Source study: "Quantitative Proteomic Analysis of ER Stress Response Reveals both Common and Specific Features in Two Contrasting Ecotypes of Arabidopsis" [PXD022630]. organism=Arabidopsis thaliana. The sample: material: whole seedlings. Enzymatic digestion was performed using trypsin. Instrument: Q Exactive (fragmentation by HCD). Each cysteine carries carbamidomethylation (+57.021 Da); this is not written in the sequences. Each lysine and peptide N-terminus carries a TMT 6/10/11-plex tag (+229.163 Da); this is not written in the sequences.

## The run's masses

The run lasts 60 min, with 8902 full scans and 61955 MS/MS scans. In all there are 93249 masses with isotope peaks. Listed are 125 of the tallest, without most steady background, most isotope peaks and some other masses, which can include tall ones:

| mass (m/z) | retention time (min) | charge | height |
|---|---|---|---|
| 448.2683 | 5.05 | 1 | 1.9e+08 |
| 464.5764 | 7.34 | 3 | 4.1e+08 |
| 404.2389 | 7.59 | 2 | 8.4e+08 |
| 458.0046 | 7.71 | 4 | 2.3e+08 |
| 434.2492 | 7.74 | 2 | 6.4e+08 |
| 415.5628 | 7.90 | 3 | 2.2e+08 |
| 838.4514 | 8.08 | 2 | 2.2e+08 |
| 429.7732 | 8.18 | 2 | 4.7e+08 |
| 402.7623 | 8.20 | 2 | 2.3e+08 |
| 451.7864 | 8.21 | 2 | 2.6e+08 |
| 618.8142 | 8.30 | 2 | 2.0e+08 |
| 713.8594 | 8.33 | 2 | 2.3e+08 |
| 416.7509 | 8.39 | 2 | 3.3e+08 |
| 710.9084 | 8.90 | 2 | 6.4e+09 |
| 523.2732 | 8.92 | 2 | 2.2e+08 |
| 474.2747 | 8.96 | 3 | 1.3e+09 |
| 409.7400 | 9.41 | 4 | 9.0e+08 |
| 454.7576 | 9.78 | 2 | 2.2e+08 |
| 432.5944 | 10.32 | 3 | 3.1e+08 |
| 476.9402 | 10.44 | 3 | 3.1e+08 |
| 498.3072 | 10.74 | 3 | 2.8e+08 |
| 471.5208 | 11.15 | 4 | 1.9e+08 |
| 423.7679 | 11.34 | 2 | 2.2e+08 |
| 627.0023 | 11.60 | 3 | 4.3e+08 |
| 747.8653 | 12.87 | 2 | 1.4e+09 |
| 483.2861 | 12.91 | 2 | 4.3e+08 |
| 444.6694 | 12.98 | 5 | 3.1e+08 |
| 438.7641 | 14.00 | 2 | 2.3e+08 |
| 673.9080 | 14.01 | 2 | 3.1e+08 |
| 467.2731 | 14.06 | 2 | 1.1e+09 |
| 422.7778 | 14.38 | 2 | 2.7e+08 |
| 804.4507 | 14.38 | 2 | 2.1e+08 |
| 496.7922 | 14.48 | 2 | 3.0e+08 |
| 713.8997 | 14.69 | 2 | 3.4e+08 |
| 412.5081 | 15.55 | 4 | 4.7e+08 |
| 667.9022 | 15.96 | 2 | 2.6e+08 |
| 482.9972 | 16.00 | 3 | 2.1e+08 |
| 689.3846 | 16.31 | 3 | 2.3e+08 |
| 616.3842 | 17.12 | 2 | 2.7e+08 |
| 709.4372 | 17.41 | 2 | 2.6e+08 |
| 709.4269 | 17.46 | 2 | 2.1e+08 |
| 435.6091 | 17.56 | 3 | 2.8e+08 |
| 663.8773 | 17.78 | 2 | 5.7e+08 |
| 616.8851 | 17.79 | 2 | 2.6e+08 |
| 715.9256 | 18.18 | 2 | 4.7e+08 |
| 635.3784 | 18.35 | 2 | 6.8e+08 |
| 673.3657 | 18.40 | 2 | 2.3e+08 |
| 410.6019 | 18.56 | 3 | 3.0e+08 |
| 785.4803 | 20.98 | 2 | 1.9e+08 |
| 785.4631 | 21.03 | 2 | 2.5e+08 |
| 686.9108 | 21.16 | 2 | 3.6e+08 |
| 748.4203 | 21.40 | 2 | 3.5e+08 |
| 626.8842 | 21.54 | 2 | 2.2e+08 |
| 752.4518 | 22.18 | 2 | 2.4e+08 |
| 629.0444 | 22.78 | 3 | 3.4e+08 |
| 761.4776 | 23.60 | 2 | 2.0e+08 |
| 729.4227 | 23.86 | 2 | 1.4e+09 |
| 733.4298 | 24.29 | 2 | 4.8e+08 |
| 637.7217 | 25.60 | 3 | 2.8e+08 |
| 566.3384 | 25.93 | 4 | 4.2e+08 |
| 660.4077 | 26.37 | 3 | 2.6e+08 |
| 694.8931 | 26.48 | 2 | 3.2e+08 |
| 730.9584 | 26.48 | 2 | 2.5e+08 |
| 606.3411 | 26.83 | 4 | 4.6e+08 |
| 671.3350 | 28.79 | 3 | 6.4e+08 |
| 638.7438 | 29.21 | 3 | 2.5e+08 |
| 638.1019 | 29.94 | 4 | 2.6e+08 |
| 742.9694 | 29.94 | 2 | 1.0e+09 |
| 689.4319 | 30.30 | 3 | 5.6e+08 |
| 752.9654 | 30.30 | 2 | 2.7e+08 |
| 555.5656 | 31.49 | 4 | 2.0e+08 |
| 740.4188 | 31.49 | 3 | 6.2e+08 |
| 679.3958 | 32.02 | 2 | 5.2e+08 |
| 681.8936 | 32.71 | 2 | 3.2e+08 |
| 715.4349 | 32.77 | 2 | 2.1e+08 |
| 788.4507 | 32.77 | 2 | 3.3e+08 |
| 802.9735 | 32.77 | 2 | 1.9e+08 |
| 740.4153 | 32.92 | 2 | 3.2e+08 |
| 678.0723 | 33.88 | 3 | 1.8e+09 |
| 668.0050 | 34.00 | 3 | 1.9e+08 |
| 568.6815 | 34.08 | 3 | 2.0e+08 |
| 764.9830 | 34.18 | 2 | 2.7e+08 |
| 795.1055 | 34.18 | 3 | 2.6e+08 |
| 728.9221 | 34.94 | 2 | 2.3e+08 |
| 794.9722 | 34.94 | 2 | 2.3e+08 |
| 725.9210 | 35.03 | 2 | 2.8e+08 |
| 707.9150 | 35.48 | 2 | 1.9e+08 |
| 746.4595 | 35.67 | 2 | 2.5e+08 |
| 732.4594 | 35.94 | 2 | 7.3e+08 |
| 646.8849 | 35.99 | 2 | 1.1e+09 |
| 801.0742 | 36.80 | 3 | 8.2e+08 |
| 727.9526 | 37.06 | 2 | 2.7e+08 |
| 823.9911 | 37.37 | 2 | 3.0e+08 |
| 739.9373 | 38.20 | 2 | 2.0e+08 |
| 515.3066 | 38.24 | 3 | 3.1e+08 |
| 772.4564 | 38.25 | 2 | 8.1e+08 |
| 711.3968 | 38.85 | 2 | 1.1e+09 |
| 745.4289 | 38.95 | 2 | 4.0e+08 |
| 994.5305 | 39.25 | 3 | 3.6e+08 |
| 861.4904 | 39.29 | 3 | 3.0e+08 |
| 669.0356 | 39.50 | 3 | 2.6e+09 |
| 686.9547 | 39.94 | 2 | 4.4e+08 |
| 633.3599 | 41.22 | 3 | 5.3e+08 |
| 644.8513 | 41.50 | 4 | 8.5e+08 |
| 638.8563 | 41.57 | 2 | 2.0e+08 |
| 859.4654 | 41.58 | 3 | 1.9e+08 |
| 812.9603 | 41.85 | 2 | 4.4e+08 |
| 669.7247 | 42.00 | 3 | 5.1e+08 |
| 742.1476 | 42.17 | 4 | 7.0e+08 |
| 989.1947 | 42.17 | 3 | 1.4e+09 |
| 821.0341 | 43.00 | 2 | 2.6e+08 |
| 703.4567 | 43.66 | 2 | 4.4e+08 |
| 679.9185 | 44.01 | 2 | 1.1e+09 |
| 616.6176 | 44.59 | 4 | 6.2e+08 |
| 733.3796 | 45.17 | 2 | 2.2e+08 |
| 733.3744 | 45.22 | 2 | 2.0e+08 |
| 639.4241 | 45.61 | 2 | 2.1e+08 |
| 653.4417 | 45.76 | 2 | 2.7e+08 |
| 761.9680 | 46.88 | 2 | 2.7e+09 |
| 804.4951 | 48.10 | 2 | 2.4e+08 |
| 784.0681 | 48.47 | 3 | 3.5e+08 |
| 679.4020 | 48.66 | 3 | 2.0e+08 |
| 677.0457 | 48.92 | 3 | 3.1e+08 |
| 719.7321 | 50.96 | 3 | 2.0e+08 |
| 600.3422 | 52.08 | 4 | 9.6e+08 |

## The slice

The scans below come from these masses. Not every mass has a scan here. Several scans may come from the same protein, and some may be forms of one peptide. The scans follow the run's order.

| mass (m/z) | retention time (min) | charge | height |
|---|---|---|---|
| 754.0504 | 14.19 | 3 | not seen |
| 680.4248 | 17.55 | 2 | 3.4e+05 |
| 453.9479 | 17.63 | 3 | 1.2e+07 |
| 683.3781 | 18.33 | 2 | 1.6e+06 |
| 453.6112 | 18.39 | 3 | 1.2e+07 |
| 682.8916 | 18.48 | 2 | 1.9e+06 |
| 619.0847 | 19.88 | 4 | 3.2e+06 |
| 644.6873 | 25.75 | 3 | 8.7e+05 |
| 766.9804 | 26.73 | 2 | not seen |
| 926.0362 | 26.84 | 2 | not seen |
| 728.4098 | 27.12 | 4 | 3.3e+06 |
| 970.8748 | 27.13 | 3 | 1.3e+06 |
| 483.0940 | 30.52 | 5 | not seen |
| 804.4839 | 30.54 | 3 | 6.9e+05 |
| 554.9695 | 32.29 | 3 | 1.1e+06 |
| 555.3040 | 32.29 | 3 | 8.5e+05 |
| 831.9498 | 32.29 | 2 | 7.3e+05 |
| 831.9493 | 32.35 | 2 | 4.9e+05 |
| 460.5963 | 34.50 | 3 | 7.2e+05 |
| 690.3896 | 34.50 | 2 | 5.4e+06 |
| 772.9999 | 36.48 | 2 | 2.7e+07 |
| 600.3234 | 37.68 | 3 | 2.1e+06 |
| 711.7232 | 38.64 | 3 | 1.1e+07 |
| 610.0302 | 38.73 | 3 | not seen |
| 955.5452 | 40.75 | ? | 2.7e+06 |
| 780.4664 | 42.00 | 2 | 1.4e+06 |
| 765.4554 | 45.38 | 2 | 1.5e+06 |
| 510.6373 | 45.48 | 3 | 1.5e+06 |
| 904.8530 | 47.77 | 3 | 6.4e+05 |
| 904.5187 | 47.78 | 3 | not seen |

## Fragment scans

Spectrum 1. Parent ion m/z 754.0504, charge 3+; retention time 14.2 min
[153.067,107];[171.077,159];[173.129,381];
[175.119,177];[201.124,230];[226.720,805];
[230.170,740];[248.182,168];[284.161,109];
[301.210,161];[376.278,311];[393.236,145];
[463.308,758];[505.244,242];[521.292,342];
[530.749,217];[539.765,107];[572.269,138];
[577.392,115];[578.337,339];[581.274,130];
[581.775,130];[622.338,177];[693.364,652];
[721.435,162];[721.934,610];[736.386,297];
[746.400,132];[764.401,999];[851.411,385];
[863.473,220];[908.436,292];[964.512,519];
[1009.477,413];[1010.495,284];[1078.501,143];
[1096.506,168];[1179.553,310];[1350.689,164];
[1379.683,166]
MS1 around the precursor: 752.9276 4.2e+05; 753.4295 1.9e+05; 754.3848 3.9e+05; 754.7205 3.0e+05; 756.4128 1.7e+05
Assigned peaks:
376.278: y1
463.308: y2
578.337: y3
693.364: y4
764.401: y5
863.473: y6
964.512: y7
393.236: b1
521.292: b2
622.338: b3
736.386: b4
851.411: b5
908.436: b6
1009.477: b7
1096.506: b8
746.400: y5-H2O
1078.501: b8-H2O
1179.553: b9-H2O
1379.683: b11-H2O
173.129: internal TV-CO
201.124: internal TV
230.170: tag ion
1010.495: b7 isotope
Ranked matches:
#1 YQTNDGTSTVTVADDSK (prob. 0.90)

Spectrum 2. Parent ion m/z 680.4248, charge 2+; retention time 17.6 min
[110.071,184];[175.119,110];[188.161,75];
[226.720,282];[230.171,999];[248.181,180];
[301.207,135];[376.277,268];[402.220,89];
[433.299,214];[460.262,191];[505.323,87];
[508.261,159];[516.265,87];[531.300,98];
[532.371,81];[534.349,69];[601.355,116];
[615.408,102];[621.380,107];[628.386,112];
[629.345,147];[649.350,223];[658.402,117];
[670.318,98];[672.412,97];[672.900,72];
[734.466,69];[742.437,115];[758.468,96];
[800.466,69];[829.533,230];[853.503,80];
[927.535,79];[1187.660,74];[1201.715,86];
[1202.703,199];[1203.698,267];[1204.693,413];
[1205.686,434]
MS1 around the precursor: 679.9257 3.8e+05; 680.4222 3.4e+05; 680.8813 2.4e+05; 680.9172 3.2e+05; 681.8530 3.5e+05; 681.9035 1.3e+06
Assigned peaks:
376.277: y1
433.299: y2
532.371: y3
829.533: y6
460.262: b2
531.300: b3
927.535: b7
230.171: tag ion
Ranked matches:
#1 TEAPSLVGK (prob. 0.99)

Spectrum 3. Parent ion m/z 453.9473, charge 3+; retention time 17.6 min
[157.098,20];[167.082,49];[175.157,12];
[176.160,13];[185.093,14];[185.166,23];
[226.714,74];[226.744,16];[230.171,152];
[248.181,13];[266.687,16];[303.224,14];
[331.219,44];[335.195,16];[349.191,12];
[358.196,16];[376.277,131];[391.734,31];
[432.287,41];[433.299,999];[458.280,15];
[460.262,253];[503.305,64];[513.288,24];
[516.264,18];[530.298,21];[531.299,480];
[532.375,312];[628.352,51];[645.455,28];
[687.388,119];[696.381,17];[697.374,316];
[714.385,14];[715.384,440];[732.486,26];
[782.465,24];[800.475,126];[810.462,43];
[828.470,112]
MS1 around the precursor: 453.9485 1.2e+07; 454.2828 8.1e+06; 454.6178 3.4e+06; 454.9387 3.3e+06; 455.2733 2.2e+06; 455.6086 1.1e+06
The same neutral mass as scan 2, in a different charge state and at about the same time. Recurring here: that scan's b2, b3, y1 and y2.
Assigned peaks:
376.277: y1
433.299: y2
266.687: y3 2+
645.455: y4
732.486: y5
331.219: b1
460.262: b2
531.299: b3
628.352: b4
715.384: b5
828.470: b6
513.288: b3-H2O
697.374: b5-H2O
810.462: b6-H2O
303.224: a1
503.305: a3
687.388: a5
800.475: a6
157.098: internal VG
167.082: internal PS-H2O
185.093: internal PS
230.171: tag ion
Ranked matches:
#1 TEAPSLVGK (prob. 0.90)

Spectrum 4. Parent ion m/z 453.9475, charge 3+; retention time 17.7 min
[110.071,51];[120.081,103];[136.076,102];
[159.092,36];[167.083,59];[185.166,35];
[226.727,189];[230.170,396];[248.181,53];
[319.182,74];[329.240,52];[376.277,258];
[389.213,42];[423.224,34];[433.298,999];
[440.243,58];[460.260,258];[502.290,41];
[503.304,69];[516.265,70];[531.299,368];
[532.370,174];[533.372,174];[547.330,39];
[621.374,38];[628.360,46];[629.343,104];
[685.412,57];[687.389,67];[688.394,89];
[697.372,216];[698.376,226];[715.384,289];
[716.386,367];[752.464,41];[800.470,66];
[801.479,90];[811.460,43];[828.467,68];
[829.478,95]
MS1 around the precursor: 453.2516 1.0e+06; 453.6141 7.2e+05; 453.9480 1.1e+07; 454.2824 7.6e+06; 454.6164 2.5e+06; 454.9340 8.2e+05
Same precursor as scan 3 and at about the same time. Shared peaks include that scan's b2, b3, b5, b6, y1 and y2.
Assigned peaks:
376.277: y1
433.298: y2
532.370: y3
460.260: b2
531.299: b3
715.384: b5
828.467: b6
697.372: b5-H2O
503.304: a3
687.389: a5
800.470: a6
230.170: tag ion
Ranked matches:
#1 TEAPSLVGK (prob. 0.90)

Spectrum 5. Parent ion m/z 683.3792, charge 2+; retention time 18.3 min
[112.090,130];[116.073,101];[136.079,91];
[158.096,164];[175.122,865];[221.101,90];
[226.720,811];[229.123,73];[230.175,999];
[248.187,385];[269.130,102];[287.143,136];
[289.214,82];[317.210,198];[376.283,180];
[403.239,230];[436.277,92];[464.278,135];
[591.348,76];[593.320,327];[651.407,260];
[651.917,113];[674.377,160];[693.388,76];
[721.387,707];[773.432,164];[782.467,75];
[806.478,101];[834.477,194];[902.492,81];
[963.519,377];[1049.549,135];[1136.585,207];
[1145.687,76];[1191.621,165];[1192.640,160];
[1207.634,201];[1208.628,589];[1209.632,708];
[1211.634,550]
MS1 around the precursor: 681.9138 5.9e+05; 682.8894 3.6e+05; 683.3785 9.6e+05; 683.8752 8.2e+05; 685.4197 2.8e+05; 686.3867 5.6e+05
Assigned peaks:
175.122: y1
403.239: y3
773.432: y6
1049.549: y8
317.210: b1
464.278: b2
593.320: b3
721.387: b4
834.477: b5
963.519: b6
1191.621: b8
158.096: y1-NH3
287.143: y2-NH3
289.214: a1
436.277: a2
693.388: a4
806.478: a5
674.377: prec-H2O 2+
229.123: internal EV
112.090: imm R-NH3
230.175: tag ion
1192.640: b8 isotope
Ranked matches:
#1 SFEQIEVER (prob. 0.99)

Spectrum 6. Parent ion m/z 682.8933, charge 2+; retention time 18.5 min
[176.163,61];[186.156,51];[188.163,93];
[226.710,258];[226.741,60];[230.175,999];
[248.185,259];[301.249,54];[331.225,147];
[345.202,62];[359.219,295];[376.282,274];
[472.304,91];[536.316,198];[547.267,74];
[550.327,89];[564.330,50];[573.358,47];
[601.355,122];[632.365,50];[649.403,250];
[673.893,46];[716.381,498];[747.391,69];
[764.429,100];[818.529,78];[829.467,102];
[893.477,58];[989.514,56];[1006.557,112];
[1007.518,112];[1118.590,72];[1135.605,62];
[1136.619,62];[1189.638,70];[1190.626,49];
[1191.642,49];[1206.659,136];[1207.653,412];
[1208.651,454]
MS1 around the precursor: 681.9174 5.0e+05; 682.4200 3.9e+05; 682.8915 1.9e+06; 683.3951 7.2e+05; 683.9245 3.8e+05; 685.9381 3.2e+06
Assigned peaks:
376.282: y1
536.316: y2
649.403: y3
764.429: y4
893.477: y5
1006.557: y6
359.219: b1
472.304: b2
601.355: b3
716.381: b4
829.467: b5
331.225: a1
573.358: a3
673.893: prec-H2O 2+
230.175: tag ion
Ranked matches:
#1 ELEDICK (prob. 0.50)
#2 EIEDLCK (prob. 0.50)

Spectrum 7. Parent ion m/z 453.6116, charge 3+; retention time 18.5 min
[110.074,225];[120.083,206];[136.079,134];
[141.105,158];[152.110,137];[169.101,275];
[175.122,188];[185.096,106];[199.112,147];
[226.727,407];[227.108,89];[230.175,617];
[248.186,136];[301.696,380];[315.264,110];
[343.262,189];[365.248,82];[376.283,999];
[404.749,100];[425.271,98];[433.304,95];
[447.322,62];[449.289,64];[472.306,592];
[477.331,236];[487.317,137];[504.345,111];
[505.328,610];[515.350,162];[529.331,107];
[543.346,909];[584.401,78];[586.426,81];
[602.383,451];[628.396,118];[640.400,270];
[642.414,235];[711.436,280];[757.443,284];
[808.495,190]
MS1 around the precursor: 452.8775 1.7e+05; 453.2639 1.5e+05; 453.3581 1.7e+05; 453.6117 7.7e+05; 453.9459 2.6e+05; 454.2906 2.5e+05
Assigned peaks:
376.283: y1
505.328: y2
602.383: y3
301.696: y3 2+
343.262: b1
472.306: b2
543.346: b3
642.414: b4
757.443: b5
487.317: y2-H2O
315.264: a1
515.350: a3
199.112: internal PE-CO
227.108: internal PE
230.175: tag ion
Ranked matches:
#1 IEAVDPEK (prob. 0.99)

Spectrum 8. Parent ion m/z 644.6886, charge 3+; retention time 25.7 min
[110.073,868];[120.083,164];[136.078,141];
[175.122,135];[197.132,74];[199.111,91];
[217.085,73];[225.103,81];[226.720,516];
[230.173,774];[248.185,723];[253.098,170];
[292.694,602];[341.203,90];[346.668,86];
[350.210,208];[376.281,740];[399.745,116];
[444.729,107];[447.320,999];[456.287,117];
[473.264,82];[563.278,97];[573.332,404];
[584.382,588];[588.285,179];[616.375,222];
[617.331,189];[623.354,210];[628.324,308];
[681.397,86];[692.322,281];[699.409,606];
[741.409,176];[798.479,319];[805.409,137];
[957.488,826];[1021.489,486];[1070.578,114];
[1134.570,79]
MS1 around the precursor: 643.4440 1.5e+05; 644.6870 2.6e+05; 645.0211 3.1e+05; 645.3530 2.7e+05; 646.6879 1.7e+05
Assigned peaks:
376.281: y1
447.320: y2
584.382: y3
292.694: y3 2+
699.409: y4
350.210: y4 2+
798.479: y5
399.745: y5 2+
456.287: y6 2+
563.278: b3
692.322: b4
805.409: b5
1021.489: b7
1134.570: b8
681.397: y4-H2O
341.203: y4-H2O 2+
628.324: b4-CH4SO
741.409: b5-CH4SO
957.488: b7-CH4SO
1070.578: b8-CH4SO
623.354: prec-CH4SO 3+
217.085: internal TD
225.103: internal DH-CO
253.098: internal DH
110.073: imm H
230.173: tag ion
Ranked matches:
#1 GM[Oxidation]EELTDIVDHAK (prob. 0.99)

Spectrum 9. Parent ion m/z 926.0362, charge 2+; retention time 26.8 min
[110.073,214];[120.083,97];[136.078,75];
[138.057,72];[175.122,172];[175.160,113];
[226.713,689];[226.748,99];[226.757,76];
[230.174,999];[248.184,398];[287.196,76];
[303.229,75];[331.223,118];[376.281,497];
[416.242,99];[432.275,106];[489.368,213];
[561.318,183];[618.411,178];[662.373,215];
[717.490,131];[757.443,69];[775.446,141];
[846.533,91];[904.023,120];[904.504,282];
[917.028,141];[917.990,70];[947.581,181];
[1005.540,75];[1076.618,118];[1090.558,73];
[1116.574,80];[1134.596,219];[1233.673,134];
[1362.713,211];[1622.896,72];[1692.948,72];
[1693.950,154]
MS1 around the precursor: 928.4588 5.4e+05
Assigned peaks:
376.281: y1
489.368: y2
618.411: y3
717.490: y4
846.533: y5
947.581: y6
1076.618: y7
331.223: b1
432.275: b2
561.318: b3
662.373: b4
775.446: b5
904.504: b6
1005.540: b7
1134.596: b8
1233.673: b9
1362.713: b10
757.443: b5-H2O
1116.574: b8-H2O
303.229: a1
917.028: prec-H2O 2+
230.174: tag ion
Ranked matches:
#1 TTETLETEVEIK (prob. 0.99)

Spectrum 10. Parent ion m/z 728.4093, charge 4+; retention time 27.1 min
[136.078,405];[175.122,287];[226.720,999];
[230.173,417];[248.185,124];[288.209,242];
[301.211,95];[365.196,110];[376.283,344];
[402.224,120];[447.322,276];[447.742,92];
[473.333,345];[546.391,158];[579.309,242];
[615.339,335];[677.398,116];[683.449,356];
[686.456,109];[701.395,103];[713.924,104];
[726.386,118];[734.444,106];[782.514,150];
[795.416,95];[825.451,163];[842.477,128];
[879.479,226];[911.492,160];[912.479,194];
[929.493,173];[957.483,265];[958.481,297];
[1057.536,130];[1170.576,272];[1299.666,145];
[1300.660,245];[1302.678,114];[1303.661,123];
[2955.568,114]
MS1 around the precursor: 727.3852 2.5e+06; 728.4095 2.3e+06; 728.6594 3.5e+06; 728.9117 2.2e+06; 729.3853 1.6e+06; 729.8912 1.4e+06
Assigned peaks:
376.283: y1
447.322: y2
546.391: y3
683.449: y4
782.514: y5
677.398: y10 2+
402.224: b2
615.339: b4
842.477: b6
929.493: b7
825.451: b6-NH3
911.492: b7-H2O
912.479: b7-NH3
230.173: tag ion
Ranked matches:
#1 GDVNNISVGSGTNIQDNTLVHVAK (prob. 0.90)

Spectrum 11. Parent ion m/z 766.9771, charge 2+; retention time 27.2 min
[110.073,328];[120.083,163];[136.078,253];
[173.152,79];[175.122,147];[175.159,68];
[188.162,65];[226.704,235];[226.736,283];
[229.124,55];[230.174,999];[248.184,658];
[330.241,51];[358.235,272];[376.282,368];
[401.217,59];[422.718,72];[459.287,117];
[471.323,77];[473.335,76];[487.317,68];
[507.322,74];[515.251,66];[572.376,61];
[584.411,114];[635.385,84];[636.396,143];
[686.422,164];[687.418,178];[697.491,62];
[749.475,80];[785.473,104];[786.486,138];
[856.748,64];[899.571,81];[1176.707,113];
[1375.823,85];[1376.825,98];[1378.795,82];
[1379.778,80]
Assigned peaks:
376.282: y1
507.322: y2
635.385: y3
358.235: b1
459.287: b2
572.376: b3
686.422: b4
785.473: b5
330.241: a1
230.174: tag ion
Ranked matches:
#1 QTINVIQMK (prob. 0.99)

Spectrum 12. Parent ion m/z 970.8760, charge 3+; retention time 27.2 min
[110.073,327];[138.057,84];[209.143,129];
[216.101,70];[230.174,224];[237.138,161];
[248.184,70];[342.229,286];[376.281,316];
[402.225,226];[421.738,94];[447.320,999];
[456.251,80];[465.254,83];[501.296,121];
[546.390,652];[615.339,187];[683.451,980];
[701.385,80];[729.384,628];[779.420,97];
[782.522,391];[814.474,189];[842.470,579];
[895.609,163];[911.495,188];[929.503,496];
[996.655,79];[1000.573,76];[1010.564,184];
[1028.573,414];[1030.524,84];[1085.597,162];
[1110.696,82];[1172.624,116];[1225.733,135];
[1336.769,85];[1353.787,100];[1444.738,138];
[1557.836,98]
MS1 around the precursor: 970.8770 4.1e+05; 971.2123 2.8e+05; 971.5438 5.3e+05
The same neutral mass as scan 10, in a different charge state and at about the same time. Shared peaks include that scan's b4, b6, b7, y1, y2, y3, y4 and y5.
Assigned peaks:
376.281: y1
447.320: y2
546.390: y3
683.451: y4
342.229: y4 2+
782.522: y5
895.609: y6
996.655: y7
1110.696: y8
1225.733: y9
1353.787: y10
402.225: b2
501.296: b3
615.339: b4
729.384: b5
842.470: b6
929.503: b7
1028.573: b8
1085.597: b9
1172.624: b10
1444.738: b13
1557.836: b14
1336.769: y10-NH3
911.495: b7-H2O
1010.564: b8-H2O
701.385: a5
814.474: a6
1000.573: a8
209.143: internal VH-CO
216.101: internal TN
237.138: internal VH
110.073: imm H
230.174: tag ion
Ranked matches:
#1 GDVNNISVGSGTNIQDNTLVHVAK (prob. 0.99)

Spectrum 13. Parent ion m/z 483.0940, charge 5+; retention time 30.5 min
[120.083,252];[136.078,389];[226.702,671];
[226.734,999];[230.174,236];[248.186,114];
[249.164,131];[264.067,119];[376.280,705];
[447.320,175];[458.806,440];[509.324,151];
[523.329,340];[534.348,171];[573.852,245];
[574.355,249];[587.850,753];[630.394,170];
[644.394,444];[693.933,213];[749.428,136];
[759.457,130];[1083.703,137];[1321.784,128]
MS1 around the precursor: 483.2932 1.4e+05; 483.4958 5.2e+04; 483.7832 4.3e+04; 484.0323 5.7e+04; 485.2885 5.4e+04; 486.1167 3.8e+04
Assigned peaks:
376.280: y1
447.320: y2
534.348: y3
458.806: b4 2+
523.329: b5 2+
587.850: b6 2+
644.394: b7 2+
693.933: b8 2+
136.078: imm Y
230.174: tag ion
Ranked matches:
#1 KLTDEEIVYISQSAK (prob. 0.99)

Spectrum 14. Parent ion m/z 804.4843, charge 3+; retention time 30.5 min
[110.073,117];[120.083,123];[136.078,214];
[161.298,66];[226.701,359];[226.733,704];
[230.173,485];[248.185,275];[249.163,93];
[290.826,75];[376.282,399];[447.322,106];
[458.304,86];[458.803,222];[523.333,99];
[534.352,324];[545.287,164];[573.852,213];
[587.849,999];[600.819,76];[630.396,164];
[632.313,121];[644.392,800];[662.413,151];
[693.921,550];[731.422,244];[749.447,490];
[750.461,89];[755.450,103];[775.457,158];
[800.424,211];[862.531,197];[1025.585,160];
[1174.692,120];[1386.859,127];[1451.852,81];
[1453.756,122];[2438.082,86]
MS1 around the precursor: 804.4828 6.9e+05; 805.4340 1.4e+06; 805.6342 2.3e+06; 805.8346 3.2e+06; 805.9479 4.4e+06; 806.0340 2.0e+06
Same neutral mass as scan 13, at another charge and at about the same time. The peaks in common include that scan's b4 2+, b5 2+, b6 2+, b7 2+, b8 2+, y1, y2 and y3.
Assigned peaks:
376.282: y1
447.322: y2
534.352: y3
662.413: y4
749.447: y5
862.531: y6
458.803: b4 2+
523.333: b5 2+
1174.692: b6
587.849: b6 2+
644.392: b7 2+
1386.859: b8
693.921: b8 2+
775.457: b9 2+
136.078: imm Y
230.173: tag ion
750.461: y5 isotope
Ranked matches:
#1 KLTDEEIVYISQSAK (prob. 0.99)

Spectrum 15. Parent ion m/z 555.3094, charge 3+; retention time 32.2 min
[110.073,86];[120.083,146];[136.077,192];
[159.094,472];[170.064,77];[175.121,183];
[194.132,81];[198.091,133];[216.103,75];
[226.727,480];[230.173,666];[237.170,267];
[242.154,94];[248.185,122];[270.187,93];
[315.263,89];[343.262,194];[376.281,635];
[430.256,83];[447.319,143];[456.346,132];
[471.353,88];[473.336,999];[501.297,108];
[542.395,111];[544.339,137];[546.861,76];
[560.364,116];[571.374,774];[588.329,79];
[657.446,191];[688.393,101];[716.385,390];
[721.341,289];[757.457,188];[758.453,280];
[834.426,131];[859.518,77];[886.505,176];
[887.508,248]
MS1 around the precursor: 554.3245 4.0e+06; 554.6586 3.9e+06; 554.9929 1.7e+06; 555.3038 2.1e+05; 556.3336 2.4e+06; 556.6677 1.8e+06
Assigned peaks:
175.121: y1
721.341: y6
834.426: y7
430.256: b2
501.297: b3
588.329: b4
716.385: b5
688.393: a5
230.173: tag ion
Ranked matches:
#1 AEASQIISALCDR with an M+1 precursor (prob. 0.90)

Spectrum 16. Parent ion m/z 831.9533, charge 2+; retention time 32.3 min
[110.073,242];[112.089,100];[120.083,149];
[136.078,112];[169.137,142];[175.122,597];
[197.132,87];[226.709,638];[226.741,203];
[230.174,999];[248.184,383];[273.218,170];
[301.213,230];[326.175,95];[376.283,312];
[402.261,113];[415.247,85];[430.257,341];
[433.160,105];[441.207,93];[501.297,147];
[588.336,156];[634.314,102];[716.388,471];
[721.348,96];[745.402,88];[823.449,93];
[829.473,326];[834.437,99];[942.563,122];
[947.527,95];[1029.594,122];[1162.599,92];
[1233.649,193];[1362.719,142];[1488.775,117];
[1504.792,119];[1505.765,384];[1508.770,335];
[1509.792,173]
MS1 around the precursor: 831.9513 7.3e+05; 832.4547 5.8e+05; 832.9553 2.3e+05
Assigned peaks:
175.122: y1
634.314: y5
721.348: y6
834.437: y7
947.527: y8
1162.599: y10
1233.649: y11
1362.719: y12
301.213: b1
430.257: b2
501.297: b3
588.336: b4
716.388: b5
829.473: b6
942.563: b7
1029.594: b8
1488.775: b12
433.160: y3-NH3
273.218: a1
402.261: a2
823.449: prec-NH3 2+
112.089: imm R-NH3
230.174: tag ion
Ranked matches:
#1 AEASQIISALCDR (prob. 0.99)

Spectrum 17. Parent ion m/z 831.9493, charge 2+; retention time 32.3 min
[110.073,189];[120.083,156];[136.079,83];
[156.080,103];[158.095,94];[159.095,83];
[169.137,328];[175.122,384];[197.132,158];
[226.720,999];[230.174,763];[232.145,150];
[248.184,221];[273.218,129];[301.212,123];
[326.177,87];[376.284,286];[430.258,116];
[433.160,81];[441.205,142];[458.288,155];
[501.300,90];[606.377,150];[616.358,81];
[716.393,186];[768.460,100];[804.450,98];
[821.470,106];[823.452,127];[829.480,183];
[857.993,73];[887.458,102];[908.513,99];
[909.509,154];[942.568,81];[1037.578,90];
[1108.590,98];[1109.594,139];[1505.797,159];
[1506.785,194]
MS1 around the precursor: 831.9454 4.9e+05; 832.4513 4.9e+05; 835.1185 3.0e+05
Same precursor as scan 16 and at about the same time. Shared peaks include scan 16's b1, b2, b3, b5, b6, b7 and y1.
Assigned peaks:
175.122: y1
301.212: b1
430.258: b2
501.300: b3
716.393: b5
829.480: b6
942.568: b7
158.095: y1-NH3
433.160: y3-NH3
273.218: a1
823.452: prec-NH3 2+
230.174: tag ion
Ranked matches:
#1 AEASQIISALCDR (prob. 0.99)

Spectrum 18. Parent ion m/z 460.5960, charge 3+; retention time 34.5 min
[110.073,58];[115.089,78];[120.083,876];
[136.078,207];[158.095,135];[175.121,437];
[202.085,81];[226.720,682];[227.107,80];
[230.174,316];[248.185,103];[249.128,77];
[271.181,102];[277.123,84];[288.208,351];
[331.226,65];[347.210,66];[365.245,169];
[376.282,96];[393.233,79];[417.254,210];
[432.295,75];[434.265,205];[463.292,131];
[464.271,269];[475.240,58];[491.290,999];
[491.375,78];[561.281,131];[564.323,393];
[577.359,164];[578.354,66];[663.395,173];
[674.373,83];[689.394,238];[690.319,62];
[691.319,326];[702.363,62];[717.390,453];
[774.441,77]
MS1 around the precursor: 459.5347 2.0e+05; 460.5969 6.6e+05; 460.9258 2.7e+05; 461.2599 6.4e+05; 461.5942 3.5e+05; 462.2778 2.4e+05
Assigned peaks:
175.121: y1
288.208: y2
417.254: y3
564.323: y4
663.395: y5
434.265: b2
491.290: b3
717.390: b5
158.095: y1-NH3
271.181: y2-NH3
463.292: a3
689.394: a5
227.107: internal PE
249.128: internal FE-CO
277.123: internal FE
120.083: imm F
230.174: tag ion
Ranked matches:
#1 FGGPEVFELR (prob. 0.99)

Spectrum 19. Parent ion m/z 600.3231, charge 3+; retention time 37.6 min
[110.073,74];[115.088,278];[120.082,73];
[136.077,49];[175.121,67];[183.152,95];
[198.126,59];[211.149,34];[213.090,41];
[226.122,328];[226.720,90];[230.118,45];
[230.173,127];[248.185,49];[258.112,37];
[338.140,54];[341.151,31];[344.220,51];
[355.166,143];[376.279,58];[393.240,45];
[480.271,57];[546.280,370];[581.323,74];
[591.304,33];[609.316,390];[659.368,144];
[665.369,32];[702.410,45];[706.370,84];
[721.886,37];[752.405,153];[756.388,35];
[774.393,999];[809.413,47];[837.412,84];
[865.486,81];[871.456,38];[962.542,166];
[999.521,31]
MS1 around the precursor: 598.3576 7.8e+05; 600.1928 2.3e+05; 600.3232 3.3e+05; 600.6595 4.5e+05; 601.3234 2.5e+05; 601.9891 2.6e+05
Assigned peaks:
175.121: y1
665.369: y5
752.405: y6
865.486: y7
962.542: y8
393.240: b1
480.271: b2
609.316: b3
706.370: b4
837.412: b5
591.304: b3-H2O
581.323: a3
809.413: a5
120.082: imm F
136.077: imm Y
230.173: tag ion
Ranked matches:
#1 YSEPMPLSTELFR (prob. 0.99)

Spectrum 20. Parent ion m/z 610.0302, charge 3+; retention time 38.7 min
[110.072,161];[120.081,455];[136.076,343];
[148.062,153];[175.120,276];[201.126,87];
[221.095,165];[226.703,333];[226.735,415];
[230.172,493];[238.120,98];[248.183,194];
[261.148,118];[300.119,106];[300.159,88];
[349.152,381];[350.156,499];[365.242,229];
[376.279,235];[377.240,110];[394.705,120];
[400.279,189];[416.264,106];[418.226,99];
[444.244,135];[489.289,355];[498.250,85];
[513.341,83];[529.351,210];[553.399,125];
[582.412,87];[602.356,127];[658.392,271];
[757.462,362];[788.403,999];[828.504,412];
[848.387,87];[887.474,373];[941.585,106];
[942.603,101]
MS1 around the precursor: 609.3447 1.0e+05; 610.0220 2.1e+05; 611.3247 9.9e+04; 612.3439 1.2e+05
Assigned peaks:
175.120: y1
416.264: y3
529.351: y4
658.392: y5
757.462: y6
828.504: y7
941.585: y8
489.289: b3
788.403: b6
887.474: b7
300.119: internal PSD
300.159: internal AVE
230.172: tag ion
942.603: y8 isotope
Ranked matches:
#1 ATSPSDVLAVELLQR (prob. 0.99)

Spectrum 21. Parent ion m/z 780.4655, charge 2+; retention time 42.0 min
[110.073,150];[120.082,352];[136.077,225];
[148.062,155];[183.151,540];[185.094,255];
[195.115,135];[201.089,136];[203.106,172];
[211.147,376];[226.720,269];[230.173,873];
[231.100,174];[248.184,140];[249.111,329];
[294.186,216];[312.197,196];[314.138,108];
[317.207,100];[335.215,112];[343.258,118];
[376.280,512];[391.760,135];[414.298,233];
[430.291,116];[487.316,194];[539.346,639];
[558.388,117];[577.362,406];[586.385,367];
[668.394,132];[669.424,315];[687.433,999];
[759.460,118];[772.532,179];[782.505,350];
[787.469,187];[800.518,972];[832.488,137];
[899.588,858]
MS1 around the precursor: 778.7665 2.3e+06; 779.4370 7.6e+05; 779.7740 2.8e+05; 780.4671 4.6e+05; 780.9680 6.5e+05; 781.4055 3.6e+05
Assigned peaks:
148.062: y1
249.111: y2
317.207: b1
430.291: b2
487.316: b3
586.385: b4
687.433: b5
800.518: b6
899.588: b7
231.100: y2-H2O
669.424: b5-H2O
782.505: b6-H2O
558.388: a4
772.532: a6
183.151: internal PI-CO
185.094: internal TT-H2O
203.106: internal TT
211.147: internal PI
294.186: internal PIT-H2O
312.197: internal PIT
230.173: tag ion
Ranked matches:
#1 SIGVTIVPITTTE (prob. 0.99)

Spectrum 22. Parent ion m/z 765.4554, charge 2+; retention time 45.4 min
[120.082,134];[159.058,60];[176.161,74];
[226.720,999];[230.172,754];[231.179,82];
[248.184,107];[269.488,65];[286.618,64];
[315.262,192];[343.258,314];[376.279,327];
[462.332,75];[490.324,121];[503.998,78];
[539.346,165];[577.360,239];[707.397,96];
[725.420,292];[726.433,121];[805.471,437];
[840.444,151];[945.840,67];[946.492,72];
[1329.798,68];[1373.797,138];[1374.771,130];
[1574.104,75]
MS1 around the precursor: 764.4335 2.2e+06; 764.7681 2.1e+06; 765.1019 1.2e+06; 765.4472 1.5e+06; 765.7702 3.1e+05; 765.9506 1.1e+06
Assigned peaks:
376.279: y1
539.346: y2
725.420: y3
840.444: y4
343.258: b1
490.324: b2
577.360: b3
805.471: b5
315.262: a1
462.332: a2
120.082: imm F
230.172: tag ion
231.179: tag ion isotope
726.433: y3 isotope
Ranked matches:
#1 LFSIDWYK (prob. 0.99)

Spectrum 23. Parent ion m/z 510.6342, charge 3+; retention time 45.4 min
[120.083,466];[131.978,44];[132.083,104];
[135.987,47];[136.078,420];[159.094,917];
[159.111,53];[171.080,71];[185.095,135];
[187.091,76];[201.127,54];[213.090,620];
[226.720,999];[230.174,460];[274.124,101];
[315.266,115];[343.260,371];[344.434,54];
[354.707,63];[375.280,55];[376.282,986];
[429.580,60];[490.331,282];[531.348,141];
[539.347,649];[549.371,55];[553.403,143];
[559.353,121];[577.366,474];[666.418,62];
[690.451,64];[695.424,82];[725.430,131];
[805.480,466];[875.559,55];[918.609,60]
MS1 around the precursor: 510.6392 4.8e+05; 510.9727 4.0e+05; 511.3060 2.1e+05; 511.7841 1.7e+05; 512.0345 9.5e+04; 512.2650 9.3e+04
The same neutral mass as scan 22, in a different charge state and at about the same time. Recurring here: that scan's b1, b2, b3, b5, y1, y2 and y3.
Assigned peaks:
376.282: y1
539.347: y2
725.430: y3
343.260: b1
490.331: b2
577.366: b3
690.451: b4
805.480: b5
354.707: y3-NH3 2+
559.353: b3-H2O
315.266: a1
549.371: a3
201.127: internal SI
120.083: imm F
136.078: imm Y
159.094: imm W
230.174: tag ion
Ranked matches:
#1 LFSIDWYK (prob. 0.99)

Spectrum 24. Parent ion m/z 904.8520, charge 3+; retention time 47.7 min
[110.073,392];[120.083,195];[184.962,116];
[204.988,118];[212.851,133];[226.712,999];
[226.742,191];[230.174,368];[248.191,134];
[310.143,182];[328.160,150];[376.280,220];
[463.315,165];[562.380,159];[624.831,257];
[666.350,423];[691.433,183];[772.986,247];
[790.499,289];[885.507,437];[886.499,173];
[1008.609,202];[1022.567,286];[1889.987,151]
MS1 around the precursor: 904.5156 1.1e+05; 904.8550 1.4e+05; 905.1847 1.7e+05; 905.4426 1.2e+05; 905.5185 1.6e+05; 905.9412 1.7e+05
Assigned peaks:
376.280: y1
463.315: y2
562.380: y3
691.433: y4
790.499: y5
1008.609: y7
885.507: b6
1022.567: b7
624.831: b9 2+
666.350: b10-H2O 2+
310.143: internal PET-H2O
328.160: internal PET
110.073: imm H
120.083: imm F
230.174: tag ion
886.499: b6 isotope
Ranked matches:
#1 INEEVAHPETLLQFAVEVSK with an M+1 precursor (prob. 0.85)

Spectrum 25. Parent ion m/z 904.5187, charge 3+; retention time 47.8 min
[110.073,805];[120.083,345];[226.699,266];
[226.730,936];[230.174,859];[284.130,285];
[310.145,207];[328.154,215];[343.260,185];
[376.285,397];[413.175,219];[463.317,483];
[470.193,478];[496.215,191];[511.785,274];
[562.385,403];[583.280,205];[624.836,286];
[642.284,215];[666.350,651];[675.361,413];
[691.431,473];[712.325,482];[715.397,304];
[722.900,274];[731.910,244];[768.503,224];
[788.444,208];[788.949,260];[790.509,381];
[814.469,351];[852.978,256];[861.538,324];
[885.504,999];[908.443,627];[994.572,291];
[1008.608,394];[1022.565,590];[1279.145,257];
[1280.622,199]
Assigned peaks:
376.285: y1
463.317: y2
562.385: y3
691.431: y4
790.509: y5
861.538: y6
1008.608: y7
343.260: b1
715.397: b4
814.469: b5
885.504: b6
1022.565: b7
511.785: b7 2+
624.836: b9 2+
675.361: b10 2+
731.910: b11 2+
788.444: b12 2+
666.350: b10-H2O 2+
722.900: b11-H2O 2+
994.572: a7
310.145: internal PET-H2O
328.154: internal PET
110.073: imm H
120.083: imm F
230.174: tag ion
788.949: b12 2+ isotope
Ranked matches:
#1 INEEVAHPETLLQFAVEVSK (prob. 0.99)

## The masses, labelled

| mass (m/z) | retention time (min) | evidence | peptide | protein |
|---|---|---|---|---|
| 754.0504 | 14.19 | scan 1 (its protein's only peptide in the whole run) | YQTNDGTSTVTVADDSK | MED10B (rests on one peptide) |
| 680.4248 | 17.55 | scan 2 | TEAPSLVGK | MLP34 |
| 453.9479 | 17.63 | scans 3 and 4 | TEAPSLVGK | MLP34 |
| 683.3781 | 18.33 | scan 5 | SFEQIEVER | GAMMACA2 |
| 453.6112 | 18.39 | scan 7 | IEAVDPEK | MLP34 (or a close relative) |
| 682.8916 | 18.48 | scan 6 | ELEDICK (I or L uncertain) | At1g78140 (or a close relative) |
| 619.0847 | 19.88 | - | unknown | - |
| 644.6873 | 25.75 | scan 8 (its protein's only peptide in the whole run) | GM[Oxidation]EELTDIVDHAK | At3g12260 (rests on one peptide) |
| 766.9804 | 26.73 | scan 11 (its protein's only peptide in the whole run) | QTINVIQMK | hypothetical protein (A0A7G2E3G5) (rests on one peptide) |
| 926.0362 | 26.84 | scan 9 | TTETLETEVEIK | MLP34 |
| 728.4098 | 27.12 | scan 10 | GDVNNISVGSGTNIQDNTLVHVAK | GAMMACA2 |
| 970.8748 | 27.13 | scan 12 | GDVNNISVGSGTNIQDNTLVHVAK | GAMMACA2 |
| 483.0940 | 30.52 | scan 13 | KLTDEEIVYISQSAK | GAMMACA2 |
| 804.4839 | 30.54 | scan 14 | KLTDEEIVYISQSAK | GAMMACA2 |
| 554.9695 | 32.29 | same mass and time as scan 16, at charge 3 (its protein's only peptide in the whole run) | AEASQIISALCDR | PDS5A (rests on one peptide) |
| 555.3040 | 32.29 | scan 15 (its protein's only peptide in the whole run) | AEASQIISALCDR with an M+1 precursor | PDS5A (rests on one peptide) |
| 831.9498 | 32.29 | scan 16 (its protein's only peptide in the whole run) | AEASQIISALCDR | PDS5A (rests on one peptide) |
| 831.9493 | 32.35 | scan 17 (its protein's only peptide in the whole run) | AEASQIISALCDR | PDS5A (rests on one peptide) |
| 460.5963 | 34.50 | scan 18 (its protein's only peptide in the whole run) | FGGPEVFELR | Zinc-binding dehydrogenase, putative (Q8LBA4) (rests on one peptide) |
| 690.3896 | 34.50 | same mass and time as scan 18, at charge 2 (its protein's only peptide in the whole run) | FGGPEVFELR | Zinc-binding dehydrogenase, putative (Q8LBA4) (rests on one peptide) |
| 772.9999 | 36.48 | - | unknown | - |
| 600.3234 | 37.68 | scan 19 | YSEPMPLSTELFR | At1g78140 |
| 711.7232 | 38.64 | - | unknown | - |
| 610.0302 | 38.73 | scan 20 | ATSPSDVLAVELLQR | PPC3 |
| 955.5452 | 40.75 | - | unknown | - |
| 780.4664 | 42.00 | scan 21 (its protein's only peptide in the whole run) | SIGVTIVPITTTE | JAL22 (rests on one peptide) |
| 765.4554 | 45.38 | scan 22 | LFSIDWYK | PPC3 |
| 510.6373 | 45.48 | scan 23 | LFSIDWYK | PPC3 |
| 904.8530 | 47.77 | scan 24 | INEEVAHPETLLQFAVEVSK with an M+1 precursor | MLP34 |
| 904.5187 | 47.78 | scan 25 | INEEVAHPETLLQFAVEVSK | MLP34 |

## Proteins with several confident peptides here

- Scans 2, 3, 4, 7, 9, 24 and 25: 4 peptides of MLP-like protein 34 (MLP34, Q9SSK7). These scans cover residues 4-12, 165-176, 235-242 and 287-306 of its 316 residues. 1 of the peptides could also come from a close relative.
- Scans 5, 10, 12, 13 and 14: 3 peptides of Gamma carbonic anhydrase 2, mitochondrial (GAMMACA2, Q9C6B3). These scans cover residues 87-110, 191-205 and 221-229 of its 278 residues.
- Scans 6 and 19: 2 peptides of Uncharacterized methyltransferase At1g78140, chloroplastic (At1g78140, Q8LBV4). These scans cover residues 131-143 and 325-331 of its 355 residues. 1 of the peptides could also come from a close relative.
- Scans 20, 22 and 23: 2 peptides of Phosphoenolpyruvate carboxylase 3 (PPC3, Q84VW9). These scans cover residues 534-548 and 578-585 of its 968 residues.